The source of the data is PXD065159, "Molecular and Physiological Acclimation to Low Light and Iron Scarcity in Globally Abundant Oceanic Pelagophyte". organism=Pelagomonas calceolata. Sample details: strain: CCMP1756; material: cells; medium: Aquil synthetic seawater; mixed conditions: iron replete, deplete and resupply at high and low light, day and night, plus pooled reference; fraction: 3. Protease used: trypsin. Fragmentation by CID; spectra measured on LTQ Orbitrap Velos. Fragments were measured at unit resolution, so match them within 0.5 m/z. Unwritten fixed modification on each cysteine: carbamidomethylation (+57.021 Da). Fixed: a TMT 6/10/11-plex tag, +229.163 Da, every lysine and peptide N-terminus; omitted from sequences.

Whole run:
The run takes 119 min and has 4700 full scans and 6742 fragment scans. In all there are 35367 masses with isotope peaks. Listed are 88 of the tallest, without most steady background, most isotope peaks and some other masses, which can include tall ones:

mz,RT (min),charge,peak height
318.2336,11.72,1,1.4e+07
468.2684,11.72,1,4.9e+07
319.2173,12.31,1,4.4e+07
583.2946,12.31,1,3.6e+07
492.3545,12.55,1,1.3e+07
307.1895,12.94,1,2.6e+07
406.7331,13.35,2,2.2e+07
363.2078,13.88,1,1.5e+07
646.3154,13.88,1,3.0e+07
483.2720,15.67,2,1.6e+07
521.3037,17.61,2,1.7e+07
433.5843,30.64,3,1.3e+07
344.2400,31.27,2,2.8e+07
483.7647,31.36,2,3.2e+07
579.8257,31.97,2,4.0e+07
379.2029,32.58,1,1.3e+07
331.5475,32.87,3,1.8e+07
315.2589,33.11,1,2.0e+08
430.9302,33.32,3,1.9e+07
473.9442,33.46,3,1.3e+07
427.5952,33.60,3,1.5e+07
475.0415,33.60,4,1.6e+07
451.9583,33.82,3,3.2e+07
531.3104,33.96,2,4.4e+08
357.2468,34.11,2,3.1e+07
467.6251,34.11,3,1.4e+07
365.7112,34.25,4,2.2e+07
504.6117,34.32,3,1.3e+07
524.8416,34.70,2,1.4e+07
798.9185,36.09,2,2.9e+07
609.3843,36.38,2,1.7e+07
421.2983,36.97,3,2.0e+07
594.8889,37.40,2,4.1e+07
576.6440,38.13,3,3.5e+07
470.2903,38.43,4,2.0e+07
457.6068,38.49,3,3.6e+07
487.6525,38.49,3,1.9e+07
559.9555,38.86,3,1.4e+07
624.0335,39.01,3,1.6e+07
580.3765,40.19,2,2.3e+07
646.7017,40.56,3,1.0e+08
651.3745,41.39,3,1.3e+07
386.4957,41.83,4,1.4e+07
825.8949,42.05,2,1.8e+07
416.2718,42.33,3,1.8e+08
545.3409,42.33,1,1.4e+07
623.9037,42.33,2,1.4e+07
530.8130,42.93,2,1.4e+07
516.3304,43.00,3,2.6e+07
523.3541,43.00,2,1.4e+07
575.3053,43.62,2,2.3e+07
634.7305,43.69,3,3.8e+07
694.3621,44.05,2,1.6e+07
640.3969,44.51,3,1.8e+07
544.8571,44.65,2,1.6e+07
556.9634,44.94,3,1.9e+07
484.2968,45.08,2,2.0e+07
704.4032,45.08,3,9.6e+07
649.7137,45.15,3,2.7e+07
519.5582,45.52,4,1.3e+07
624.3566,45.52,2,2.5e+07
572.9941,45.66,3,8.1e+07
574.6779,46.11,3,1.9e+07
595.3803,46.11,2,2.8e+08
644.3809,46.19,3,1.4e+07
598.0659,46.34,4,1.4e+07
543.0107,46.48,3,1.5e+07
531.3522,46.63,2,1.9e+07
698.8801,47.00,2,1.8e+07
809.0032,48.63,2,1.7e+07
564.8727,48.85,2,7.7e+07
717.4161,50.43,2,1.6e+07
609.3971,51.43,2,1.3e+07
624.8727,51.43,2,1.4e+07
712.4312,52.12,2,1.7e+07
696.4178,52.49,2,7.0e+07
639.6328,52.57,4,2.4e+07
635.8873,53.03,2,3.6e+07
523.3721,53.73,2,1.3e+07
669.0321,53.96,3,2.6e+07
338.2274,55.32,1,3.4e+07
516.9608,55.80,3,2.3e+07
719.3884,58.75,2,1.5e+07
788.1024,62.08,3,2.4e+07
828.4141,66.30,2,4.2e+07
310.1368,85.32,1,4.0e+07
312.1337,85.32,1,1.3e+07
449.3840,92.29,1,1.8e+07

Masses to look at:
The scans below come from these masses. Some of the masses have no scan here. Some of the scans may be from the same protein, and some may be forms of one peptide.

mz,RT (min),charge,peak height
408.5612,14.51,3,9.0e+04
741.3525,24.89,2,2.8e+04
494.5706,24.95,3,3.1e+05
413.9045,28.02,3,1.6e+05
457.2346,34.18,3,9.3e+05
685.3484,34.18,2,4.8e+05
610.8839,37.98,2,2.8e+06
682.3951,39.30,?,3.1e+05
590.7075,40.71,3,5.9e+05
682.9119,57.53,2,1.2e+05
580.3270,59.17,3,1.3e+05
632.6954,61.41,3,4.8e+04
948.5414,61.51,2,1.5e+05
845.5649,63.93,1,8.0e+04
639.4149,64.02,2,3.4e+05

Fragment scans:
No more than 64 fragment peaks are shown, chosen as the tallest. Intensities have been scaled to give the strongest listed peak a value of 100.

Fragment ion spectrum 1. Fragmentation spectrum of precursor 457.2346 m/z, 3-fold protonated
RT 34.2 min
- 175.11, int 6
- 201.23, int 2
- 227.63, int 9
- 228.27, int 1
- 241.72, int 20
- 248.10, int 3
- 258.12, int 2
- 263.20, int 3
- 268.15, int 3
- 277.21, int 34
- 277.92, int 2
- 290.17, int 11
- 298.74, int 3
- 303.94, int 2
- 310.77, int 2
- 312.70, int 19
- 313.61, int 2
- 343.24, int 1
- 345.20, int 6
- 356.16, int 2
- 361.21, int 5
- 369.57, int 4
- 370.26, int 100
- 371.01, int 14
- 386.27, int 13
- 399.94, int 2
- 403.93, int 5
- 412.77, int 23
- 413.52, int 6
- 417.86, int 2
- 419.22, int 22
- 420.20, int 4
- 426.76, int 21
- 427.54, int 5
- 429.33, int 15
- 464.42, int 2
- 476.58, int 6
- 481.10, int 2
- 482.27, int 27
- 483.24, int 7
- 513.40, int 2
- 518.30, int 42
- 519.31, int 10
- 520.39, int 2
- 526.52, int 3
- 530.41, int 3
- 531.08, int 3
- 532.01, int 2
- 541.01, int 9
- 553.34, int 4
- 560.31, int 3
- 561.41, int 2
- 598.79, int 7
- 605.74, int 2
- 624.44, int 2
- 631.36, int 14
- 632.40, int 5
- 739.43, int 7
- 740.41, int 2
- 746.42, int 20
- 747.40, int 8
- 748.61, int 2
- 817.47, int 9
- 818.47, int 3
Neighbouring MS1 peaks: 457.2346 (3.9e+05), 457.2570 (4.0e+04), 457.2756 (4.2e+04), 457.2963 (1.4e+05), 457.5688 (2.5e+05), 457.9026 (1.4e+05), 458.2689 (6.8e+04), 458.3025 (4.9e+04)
Fragment annotation:
y1: 175.11
b2++: 241.72
b3++: 277.21
y2: 290.17
b4++: 312.70
b1: 345.20
b5++: 370.26
y3: 419.22
y3 isotope: 420.20
b6++: 426.76
b2: 482.27
b2 isotope: 483.24
y4: 518.30
y4 isotope: 519.31
b8++: 541.01
b3: 553.34
y5: 631.36
y5 isotope: 632.40
b5: 739.43
b5 isotope: 740.41
y6: 746.42
y6 isotope: 747.40
y7: 817.47
y7 isotope: 818.47
Candidate: DHAADIVEDR
Confidence: very strong, 99%
Close rivals: -

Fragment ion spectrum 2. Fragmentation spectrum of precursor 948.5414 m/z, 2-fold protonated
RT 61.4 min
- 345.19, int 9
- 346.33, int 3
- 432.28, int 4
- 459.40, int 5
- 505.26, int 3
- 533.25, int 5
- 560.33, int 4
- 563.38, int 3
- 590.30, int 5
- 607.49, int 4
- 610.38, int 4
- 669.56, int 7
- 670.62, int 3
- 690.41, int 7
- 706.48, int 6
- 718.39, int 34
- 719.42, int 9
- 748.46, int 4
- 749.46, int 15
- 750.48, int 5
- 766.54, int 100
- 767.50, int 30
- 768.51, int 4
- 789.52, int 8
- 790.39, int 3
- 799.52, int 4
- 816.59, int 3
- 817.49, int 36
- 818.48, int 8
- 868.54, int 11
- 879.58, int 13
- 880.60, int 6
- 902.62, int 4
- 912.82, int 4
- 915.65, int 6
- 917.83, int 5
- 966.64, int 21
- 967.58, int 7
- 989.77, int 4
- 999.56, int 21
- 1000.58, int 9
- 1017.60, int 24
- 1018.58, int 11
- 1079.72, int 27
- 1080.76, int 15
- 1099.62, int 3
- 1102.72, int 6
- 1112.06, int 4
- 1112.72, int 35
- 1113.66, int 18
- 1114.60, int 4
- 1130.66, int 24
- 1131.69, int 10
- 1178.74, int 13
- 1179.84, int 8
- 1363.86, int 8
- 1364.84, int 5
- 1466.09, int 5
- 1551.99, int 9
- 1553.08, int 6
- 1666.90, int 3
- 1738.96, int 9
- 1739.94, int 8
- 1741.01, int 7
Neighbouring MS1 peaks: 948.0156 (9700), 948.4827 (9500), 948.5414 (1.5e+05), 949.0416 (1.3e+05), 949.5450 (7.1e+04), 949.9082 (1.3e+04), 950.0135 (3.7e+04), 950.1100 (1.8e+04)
Fragment annotation:
b1: 345.19
b2: 432.28
y4: 459.40
a3: 505.26
b3: 533.25
b4: 590.30
y6: 669.56
y6 isotope: 670.62
a5: 690.41
b5: 718.39
b5 isotope: 719.42
y7-H2O: 748.46
y7-NH3: 749.46
y7-NH3 isotope: 750.48
y7: 766.54
y7 isotope: 767.50
a6: 789.52
b6-H2O: 799.52
b6: 817.49
b6 isotope: 818.48
y8: 879.58
y8 isotope: 880.60
a7: 902.62
y9: 966.64
y9 isotope: 967.58
b8-H2O: 999.56
b8: 1017.60
b8 isotope: 1018.58
y10: 1079.72
y10 isotope: 1080.76
a9: 1102.72
b9-H2O: 1112.72
b9: 1130.66
b9 isotope: 1131.69
y11: 1178.74
y11 isotope: 1179.84
y13: 1363.86
y13 isotope: 1364.84
y15: 1551.99
y15 isotope: 1553.08
Candidate: DSTGQVLSLPPIINGR
Confidence: very strong, 99%
Close rivals: -

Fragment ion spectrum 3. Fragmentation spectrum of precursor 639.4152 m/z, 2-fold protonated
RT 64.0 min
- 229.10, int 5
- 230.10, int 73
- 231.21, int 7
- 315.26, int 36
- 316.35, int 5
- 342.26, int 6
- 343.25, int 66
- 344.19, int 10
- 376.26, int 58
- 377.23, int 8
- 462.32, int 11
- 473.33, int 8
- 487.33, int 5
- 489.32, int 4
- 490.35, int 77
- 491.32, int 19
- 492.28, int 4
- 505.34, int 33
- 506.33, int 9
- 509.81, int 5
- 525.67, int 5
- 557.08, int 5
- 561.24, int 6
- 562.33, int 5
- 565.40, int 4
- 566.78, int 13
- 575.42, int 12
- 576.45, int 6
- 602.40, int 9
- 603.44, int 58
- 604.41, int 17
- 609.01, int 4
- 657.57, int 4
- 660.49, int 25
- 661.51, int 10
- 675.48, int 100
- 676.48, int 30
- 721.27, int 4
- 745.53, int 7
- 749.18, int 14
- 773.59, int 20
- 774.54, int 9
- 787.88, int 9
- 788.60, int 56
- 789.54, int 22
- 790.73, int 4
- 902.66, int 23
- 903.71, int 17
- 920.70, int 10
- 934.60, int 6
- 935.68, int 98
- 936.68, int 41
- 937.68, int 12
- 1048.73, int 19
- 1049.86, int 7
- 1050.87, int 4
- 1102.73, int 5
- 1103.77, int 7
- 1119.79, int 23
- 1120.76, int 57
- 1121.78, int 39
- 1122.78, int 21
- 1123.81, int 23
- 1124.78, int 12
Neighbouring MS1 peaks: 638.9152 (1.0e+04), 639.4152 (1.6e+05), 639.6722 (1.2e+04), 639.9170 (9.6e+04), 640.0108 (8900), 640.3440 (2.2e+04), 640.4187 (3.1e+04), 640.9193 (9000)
Fragment annotation:
a1: 315.26
b1: 343.25
y1: 376.26
y1 isotope: 377.23
a2: 462.32
b2-NH3: 473.33
y2-H2O: 487.33
b2: 490.35
b2 isotope: 491.32
y2: 505.34
y2 isotope: 506.33
a3: 575.42
b3: 603.44
b3 isotope: 604.41
y4-H2O: 657.57
b4: 660.49
b4 isotope: 661.51
y4: 675.48
y4 isotope: 676.48
a5: 745.53
b5: 773.59
b5 isotope: 774.54
y5: 788.60
y5 isotope: 789.54
b6: 902.66
b6 isotope: 903.71
y6: 935.68
y6 isotope: 936.68
Candidate: IFLGLEK
Confidence: strong, 85%
Close rivals: -

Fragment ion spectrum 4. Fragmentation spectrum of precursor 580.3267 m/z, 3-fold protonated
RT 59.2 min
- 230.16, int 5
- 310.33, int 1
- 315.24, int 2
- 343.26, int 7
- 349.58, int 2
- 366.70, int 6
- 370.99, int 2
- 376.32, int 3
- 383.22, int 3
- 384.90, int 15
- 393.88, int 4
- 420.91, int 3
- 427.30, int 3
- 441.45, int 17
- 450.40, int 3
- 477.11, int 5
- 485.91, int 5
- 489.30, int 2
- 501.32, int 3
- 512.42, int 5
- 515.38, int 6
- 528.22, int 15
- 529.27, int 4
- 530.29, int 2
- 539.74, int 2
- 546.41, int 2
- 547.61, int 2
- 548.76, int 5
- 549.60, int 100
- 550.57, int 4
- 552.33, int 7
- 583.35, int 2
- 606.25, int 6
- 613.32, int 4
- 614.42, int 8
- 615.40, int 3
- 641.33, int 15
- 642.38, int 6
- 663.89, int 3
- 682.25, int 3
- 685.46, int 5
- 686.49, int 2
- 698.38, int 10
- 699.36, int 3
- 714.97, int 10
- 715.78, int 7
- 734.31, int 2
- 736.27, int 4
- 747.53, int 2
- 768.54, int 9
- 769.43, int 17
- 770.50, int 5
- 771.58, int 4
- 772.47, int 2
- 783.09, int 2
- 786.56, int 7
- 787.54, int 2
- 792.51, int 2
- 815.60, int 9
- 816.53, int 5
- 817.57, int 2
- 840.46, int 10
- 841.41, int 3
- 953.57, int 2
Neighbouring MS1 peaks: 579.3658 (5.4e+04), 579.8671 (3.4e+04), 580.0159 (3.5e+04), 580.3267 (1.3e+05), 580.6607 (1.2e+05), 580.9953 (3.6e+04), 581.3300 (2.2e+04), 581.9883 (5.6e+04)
Fragment annotation:
y3: 383.22
y8++: 420.91
b7-H2O++: 441.45
b7++: 450.40
b8++: 485.91
b3: 515.38
y10++: 528.22
y5: 583.35
b4 or b11++: 614.42
b5: 685.46
b5 isotope: 686.49
y6: 698.38
y6 isotope: 699.36
b6-H2O: 768.54
y7: 769.43
y7 isotope: 770.50
b14++: 783.09
b6: 786.56
b6 isotope: 787.54
y8: 840.46
y8 isotope: 841.41
y9: 953.57
Candidate: TALVATLAADAEHAR
Confidence: very strong, 99%
Close rivals: -

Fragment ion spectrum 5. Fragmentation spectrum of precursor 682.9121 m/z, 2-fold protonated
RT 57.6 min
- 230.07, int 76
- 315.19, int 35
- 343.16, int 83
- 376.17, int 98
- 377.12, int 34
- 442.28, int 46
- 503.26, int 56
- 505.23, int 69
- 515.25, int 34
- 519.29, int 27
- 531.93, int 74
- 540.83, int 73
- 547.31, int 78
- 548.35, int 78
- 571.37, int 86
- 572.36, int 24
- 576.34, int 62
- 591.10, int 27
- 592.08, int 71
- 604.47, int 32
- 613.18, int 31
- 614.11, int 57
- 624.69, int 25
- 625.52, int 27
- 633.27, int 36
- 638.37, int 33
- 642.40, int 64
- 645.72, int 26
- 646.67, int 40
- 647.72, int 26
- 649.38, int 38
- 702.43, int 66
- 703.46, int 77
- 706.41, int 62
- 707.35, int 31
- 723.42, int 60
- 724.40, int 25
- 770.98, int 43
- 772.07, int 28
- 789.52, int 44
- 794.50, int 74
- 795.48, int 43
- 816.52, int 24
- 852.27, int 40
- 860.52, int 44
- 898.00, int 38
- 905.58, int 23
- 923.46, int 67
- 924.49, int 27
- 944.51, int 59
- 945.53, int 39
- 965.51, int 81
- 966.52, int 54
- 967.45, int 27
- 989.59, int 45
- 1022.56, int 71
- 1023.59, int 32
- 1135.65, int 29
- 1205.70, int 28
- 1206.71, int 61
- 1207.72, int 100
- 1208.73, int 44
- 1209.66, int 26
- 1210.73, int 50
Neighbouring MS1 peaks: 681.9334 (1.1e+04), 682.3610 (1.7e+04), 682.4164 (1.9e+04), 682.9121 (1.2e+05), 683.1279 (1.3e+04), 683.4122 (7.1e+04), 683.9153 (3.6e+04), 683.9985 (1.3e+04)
Fragment annotation:
a1: 315.19
b1: 343.16
y1: 376.17
y1 isotope: 377.12
b2: 442.28
y2: 505.23
b3: 571.37
b3 isotope: 572.36
y3: 576.34
b4: 642.40
y4: 723.42
y4 isotope: 724.40
b5: 789.52
y5: 794.50
y5 isotope: 795.48
b6: 860.52
y6-H2O: 905.58
y6: 923.46
y6 isotope: 924.49
b7: 989.59
y7: 1022.56
y7 isotope: 1023.59
Candidate: LVEAFAEK
Confidence: very strong, 99%
Close rivals: -

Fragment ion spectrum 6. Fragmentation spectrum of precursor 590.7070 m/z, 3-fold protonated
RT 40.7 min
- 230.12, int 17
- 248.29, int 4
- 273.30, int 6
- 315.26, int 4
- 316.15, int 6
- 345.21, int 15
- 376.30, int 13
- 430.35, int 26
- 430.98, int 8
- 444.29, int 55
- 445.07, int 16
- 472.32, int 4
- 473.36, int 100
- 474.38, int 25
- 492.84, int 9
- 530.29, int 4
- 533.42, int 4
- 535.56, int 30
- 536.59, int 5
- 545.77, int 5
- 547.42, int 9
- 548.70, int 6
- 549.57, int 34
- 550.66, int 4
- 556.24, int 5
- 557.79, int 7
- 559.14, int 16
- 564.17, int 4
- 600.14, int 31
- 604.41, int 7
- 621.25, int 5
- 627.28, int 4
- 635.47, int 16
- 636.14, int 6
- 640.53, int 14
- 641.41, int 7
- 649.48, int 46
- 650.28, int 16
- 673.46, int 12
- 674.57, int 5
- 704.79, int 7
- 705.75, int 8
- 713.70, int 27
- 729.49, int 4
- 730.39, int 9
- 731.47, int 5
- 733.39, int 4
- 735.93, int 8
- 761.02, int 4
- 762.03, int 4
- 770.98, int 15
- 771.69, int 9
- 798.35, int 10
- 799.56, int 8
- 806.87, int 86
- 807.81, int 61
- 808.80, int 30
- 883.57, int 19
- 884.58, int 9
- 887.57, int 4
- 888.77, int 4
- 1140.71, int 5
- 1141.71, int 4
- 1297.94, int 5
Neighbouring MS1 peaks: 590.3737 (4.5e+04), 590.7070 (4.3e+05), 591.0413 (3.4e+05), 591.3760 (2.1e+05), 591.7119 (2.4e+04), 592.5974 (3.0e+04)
Fragment annotation:
b1: 345.21
y1: 376.30
b4++: 444.29
y2: 473.36
y2 isotope: 474.38
b5++: 492.84
b3: 530.29
b6++: 549.57
b7++: 600.14
b8-H2O++ or y8-H2O++: 640.53
y8++ or b8++: 649.48
y4: 673.46
y4 isotope: 674.57
y9++: 713.70
y6: 883.57
y6 isotope: 884.58
b4: 887.57
Candidate: DQGKPITVPK
Confidence: very strong, 99%
Close rivals: -

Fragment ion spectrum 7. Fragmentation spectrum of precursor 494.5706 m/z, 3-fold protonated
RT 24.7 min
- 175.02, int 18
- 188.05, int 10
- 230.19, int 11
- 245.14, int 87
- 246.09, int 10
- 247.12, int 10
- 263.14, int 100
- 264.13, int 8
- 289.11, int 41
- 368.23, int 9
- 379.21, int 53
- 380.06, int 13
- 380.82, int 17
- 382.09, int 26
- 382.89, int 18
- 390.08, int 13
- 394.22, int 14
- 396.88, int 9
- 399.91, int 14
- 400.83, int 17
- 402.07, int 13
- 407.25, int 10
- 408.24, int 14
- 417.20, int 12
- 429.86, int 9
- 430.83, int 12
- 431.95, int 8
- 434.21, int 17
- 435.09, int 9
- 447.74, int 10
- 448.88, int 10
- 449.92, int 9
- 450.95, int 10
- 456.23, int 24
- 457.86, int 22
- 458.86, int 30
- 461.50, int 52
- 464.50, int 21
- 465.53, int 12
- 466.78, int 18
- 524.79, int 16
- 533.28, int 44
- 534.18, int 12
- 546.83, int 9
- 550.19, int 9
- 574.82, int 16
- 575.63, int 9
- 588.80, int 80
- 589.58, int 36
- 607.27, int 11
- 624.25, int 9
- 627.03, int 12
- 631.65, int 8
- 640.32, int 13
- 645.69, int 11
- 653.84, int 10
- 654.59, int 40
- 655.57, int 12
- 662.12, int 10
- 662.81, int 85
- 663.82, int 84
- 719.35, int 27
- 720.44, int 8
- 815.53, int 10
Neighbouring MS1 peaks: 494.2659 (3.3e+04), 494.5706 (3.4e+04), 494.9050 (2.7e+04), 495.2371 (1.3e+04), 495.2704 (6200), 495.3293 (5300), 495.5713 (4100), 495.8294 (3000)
Fragment annotation:
y1: 175.02
y2-NH3: 289.11
y3-NH3: 417.20
y3: 434.21
b7++: 524.79
y4: 533.28
y4 isotope: 534.18
y9++: 546.83
b2: 550.19
b8++: 588.80
b3: 607.27
b9++: 654.59
y6: 719.35
y6 isotope: 720.44
Candidate: CCGRGEVQMR
Confidence: very strong, 99%
Close rivals: -

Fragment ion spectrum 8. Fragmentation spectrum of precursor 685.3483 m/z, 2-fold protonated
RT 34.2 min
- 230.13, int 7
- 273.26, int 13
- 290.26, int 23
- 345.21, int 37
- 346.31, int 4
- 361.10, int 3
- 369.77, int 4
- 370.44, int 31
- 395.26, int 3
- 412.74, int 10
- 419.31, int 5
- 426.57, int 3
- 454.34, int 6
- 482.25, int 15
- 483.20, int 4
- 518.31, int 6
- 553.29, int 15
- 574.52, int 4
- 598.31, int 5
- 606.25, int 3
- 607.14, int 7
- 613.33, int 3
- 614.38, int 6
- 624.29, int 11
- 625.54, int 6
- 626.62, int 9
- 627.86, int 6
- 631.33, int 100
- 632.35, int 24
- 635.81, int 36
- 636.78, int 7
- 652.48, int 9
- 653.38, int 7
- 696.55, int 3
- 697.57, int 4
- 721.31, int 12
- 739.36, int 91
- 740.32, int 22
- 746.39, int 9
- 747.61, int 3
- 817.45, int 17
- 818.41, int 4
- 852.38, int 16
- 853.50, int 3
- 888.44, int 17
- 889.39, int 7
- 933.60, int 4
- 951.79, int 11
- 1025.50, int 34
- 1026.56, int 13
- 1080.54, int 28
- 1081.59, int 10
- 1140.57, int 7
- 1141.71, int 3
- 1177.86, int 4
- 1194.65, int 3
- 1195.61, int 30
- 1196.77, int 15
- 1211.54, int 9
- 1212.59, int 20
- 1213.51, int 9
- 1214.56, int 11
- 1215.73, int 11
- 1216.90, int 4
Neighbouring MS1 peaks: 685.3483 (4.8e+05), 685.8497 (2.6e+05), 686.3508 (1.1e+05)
The same neutral mass as scan 1, in a different charge state and at about the same time. Recurring here: scan 1's b5, b5++, y2, y3, y4, y5, y6 and y7.
Fragment annotation:
y2: 290.26
b1: 345.21
b5++: 370.44
y3: 419.31
a2: 454.34
b2: 482.25
b2 isotope: 483.20
y4: 518.31
b3: 553.29
b4-H2O: 606.25
y5-H2O: 613.33
y5-NH3: 614.38
b4: 624.29
y5: 631.33
y5 isotope: 632.35
b5-H2O: 721.31
b5: 739.36
b5 isotope: 740.32
y6: 746.39
y7: 817.45
y7 isotope: 818.41
b6: 852.38
b6 isotope: 853.50
y8: 888.44
y8 isotope: 889.39
b7-H2O: 933.60
y9: 1025.50
y9 isotope: 1026.56
b8: 1080.54
b8 isotope: 1081.59
b9: 1195.61
b9 isotope: 1196.77
Candidate: DHAADIVEDR
Confidence: very strong, 99%
Close rivals: -

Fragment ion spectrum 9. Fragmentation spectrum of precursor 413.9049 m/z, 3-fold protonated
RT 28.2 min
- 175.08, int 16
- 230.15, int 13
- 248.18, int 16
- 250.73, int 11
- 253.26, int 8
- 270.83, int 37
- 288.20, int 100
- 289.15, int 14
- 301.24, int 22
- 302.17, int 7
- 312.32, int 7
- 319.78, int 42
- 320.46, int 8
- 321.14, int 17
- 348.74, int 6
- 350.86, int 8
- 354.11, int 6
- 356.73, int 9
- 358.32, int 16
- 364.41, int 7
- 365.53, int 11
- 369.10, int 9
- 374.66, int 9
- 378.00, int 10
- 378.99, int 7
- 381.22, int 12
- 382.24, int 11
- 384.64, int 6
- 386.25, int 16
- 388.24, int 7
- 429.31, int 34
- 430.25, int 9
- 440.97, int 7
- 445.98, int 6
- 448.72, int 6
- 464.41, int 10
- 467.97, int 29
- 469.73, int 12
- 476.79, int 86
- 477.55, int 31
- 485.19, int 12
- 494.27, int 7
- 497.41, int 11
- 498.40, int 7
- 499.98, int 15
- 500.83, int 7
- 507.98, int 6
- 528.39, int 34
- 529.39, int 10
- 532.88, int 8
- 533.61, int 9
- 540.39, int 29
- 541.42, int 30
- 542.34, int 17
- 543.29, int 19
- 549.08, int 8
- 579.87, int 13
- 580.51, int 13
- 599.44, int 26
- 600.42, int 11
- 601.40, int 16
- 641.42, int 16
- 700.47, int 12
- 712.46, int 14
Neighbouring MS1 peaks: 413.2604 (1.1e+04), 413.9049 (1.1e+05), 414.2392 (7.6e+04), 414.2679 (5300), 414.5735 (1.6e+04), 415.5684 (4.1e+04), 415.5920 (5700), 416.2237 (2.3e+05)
Fragment annotation:
y4++: 270.83
y2: 288.20
y5-H2O++: 312.32
y5++: 321.14
b5++: 350.86
y6++: 356.73
b1: 358.32
y3-NH3: 386.25
b2: 429.31
b2 isotope: 430.25
b7++: 476.79
b3: 528.39
b3 isotope: 529.39
b8++: 533.61
y4: 540.39
b4: 599.44
b4 isotope: 600.42
y5: 641.42
b5: 700.47
y6: 712.46
Candidate: QAVATHDLR
Confidence: very strong, 99%
Close rivals: -

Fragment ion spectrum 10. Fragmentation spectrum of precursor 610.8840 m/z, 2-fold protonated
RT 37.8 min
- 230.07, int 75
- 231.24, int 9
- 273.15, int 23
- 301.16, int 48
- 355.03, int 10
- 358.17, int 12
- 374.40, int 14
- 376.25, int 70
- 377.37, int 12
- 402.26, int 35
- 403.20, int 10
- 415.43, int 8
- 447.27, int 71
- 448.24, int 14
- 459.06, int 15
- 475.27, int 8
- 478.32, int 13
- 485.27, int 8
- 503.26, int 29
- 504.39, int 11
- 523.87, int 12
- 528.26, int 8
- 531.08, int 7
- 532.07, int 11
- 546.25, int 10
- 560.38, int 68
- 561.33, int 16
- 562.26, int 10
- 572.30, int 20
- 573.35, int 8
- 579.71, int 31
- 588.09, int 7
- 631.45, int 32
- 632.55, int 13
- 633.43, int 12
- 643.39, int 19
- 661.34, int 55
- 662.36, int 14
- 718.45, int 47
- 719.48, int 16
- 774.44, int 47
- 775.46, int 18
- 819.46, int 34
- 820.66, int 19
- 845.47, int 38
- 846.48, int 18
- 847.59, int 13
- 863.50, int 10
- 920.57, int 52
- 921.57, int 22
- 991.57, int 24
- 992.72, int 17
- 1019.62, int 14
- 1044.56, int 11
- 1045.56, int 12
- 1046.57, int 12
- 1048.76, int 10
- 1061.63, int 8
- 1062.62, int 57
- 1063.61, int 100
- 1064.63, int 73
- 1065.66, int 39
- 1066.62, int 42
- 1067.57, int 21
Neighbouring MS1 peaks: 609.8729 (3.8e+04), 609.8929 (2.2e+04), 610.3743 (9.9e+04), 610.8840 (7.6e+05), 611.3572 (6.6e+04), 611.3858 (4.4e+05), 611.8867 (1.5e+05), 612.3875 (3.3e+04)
Fragment annotation:
a1: 273.15
b1: 301.16
y1-H2O: 358.17
y1: 376.25
y1 isotope: 377.37
b2: 402.26
b2 isotope: 403.20
y2: 447.27
y2 isotope: 448.24
a3: 475.27
b3-H2O: 485.27
b3: 503.26
b3 isotope: 504.39
y3: 560.38
y3 isotope: 561.33
b4-H2O: 572.30
b4-H2O isotope: 573.35
y4: 631.45
y4 isotope: 632.55
b5-H2O: 643.39
b5: 661.34
b5 isotope: 662.36
y5: 718.45
y5 isotope: 719.48
b6: 774.44
b6 isotope: 775.46
y6: 819.46
b7: 845.47
b7 isotope: 846.48
y7: 920.57
y7 isotope: 921.57
Candidate: ATTSALAK
Confidence: very strong, 99%
Close rivals: -

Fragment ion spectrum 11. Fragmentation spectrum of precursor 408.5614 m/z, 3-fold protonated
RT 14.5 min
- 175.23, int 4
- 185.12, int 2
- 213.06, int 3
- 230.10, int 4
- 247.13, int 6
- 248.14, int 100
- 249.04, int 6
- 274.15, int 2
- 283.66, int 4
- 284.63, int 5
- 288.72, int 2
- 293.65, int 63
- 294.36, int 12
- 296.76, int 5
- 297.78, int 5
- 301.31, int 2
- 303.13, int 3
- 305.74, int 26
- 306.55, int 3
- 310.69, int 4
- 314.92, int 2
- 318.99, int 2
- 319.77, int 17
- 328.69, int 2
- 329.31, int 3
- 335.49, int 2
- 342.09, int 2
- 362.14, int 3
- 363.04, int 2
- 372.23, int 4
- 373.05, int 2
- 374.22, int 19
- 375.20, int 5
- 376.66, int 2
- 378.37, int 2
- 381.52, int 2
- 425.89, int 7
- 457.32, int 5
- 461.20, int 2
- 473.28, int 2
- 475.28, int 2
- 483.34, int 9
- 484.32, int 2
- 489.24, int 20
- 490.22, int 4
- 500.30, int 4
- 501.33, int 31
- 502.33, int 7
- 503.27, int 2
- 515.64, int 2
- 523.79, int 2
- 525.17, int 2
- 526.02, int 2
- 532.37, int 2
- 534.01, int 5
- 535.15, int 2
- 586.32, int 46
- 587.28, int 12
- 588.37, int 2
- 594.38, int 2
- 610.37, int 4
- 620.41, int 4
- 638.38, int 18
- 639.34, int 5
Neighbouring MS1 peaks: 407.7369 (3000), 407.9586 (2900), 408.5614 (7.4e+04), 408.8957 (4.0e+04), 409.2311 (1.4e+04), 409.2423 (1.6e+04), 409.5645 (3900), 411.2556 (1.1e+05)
Fragment annotation:
y5++: 293.65
y2: 303.13
b4++: 319.77
b1: 329.31
y6++: 362.14
y3: 374.22
y3 isotope: 375.20
b3-H2O: 483.34
b3-H2O isotope: 484.32
y4: 489.24
y4 isotope: 490.22
b3: 501.33
b3 isotope: 502.33
y5: 586.32
y5 isotope: 587.28
b4-H2O: 620.41
b4: 638.38
b4 isotope: 639.34
Candidate: VATHPDAQR
Confidence: very strong, 99%
Close rivals: -

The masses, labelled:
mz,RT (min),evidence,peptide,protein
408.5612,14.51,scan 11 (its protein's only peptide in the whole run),VATHPDAQR,RNA cytidine acetyltransferase (A0A7S4ED91) (rests on one peptide)
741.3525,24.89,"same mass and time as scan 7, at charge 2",CCGRGEVQMR,AMP-dependent synthetase/ligase domain-containing protein (A0A7S3ZLE2)
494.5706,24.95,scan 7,CCGRGEVQMR,AMP-dependent synthetase/ligase domain-containing protein (A0A7S3ZLE2)
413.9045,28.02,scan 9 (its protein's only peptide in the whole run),QAVATHDLR,Cilia- and flagella-associated protein 69 ARM repeats domain-containing protein (A0A7S4A3P2) (rests on one peptide)
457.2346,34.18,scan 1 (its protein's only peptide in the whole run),DHAADIVEDR,K Homology domain-containing protein (A0A8J2SWE1) (rests on one peptide)
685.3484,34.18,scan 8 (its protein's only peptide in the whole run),DHAADIVEDR,K Homology domain-containing protein (A0A8J2SWE1) (rests on one peptide)
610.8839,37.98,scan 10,ATTSALAK,Thioredoxin domain-containing protein (A0A8J2WH89)
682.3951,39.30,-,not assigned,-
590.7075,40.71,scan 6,DQGKPITVPK,AMP-dependent synthetase/ligase domain-containing protein (A0A7S3ZLE2)
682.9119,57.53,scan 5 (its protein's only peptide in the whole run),LVEAFAEK,methionine synthase (A0A8J2X778) (rests on one peptide)
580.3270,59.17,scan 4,TALVATLAADAEHAR,Kinesin-like protein (A0A7S3ZNH0)
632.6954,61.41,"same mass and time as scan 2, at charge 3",DSTGQVLSLPPIINGR,phenylalanine--tRNA ligase (A0A8J2WYT6)
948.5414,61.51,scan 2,DSTGQVLSLPPIINGR,phenylalanine--tRNA ligase (A0A8J2WYT6)
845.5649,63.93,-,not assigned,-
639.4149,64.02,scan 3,IFLGLEK,phenylalanine--tRNA ligase (A0A8J2WYT6)

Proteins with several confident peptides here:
- Scans 2 and 3: 2 peptides of phenylalanine--tRNA ligase (PECAL_3P14310, A0A8J2WYT6). These scans cover residues 89-95 and 233-248 of its 633 residues.
- Scans 6 and 7: 2 peptides of AMP-dependent synthetase/ligase domain-containing protein (PCAL00307_LOCUS2337, A0A7S3ZLE2). These scans cover residues 258-267 and 594-603 of its 811 residues.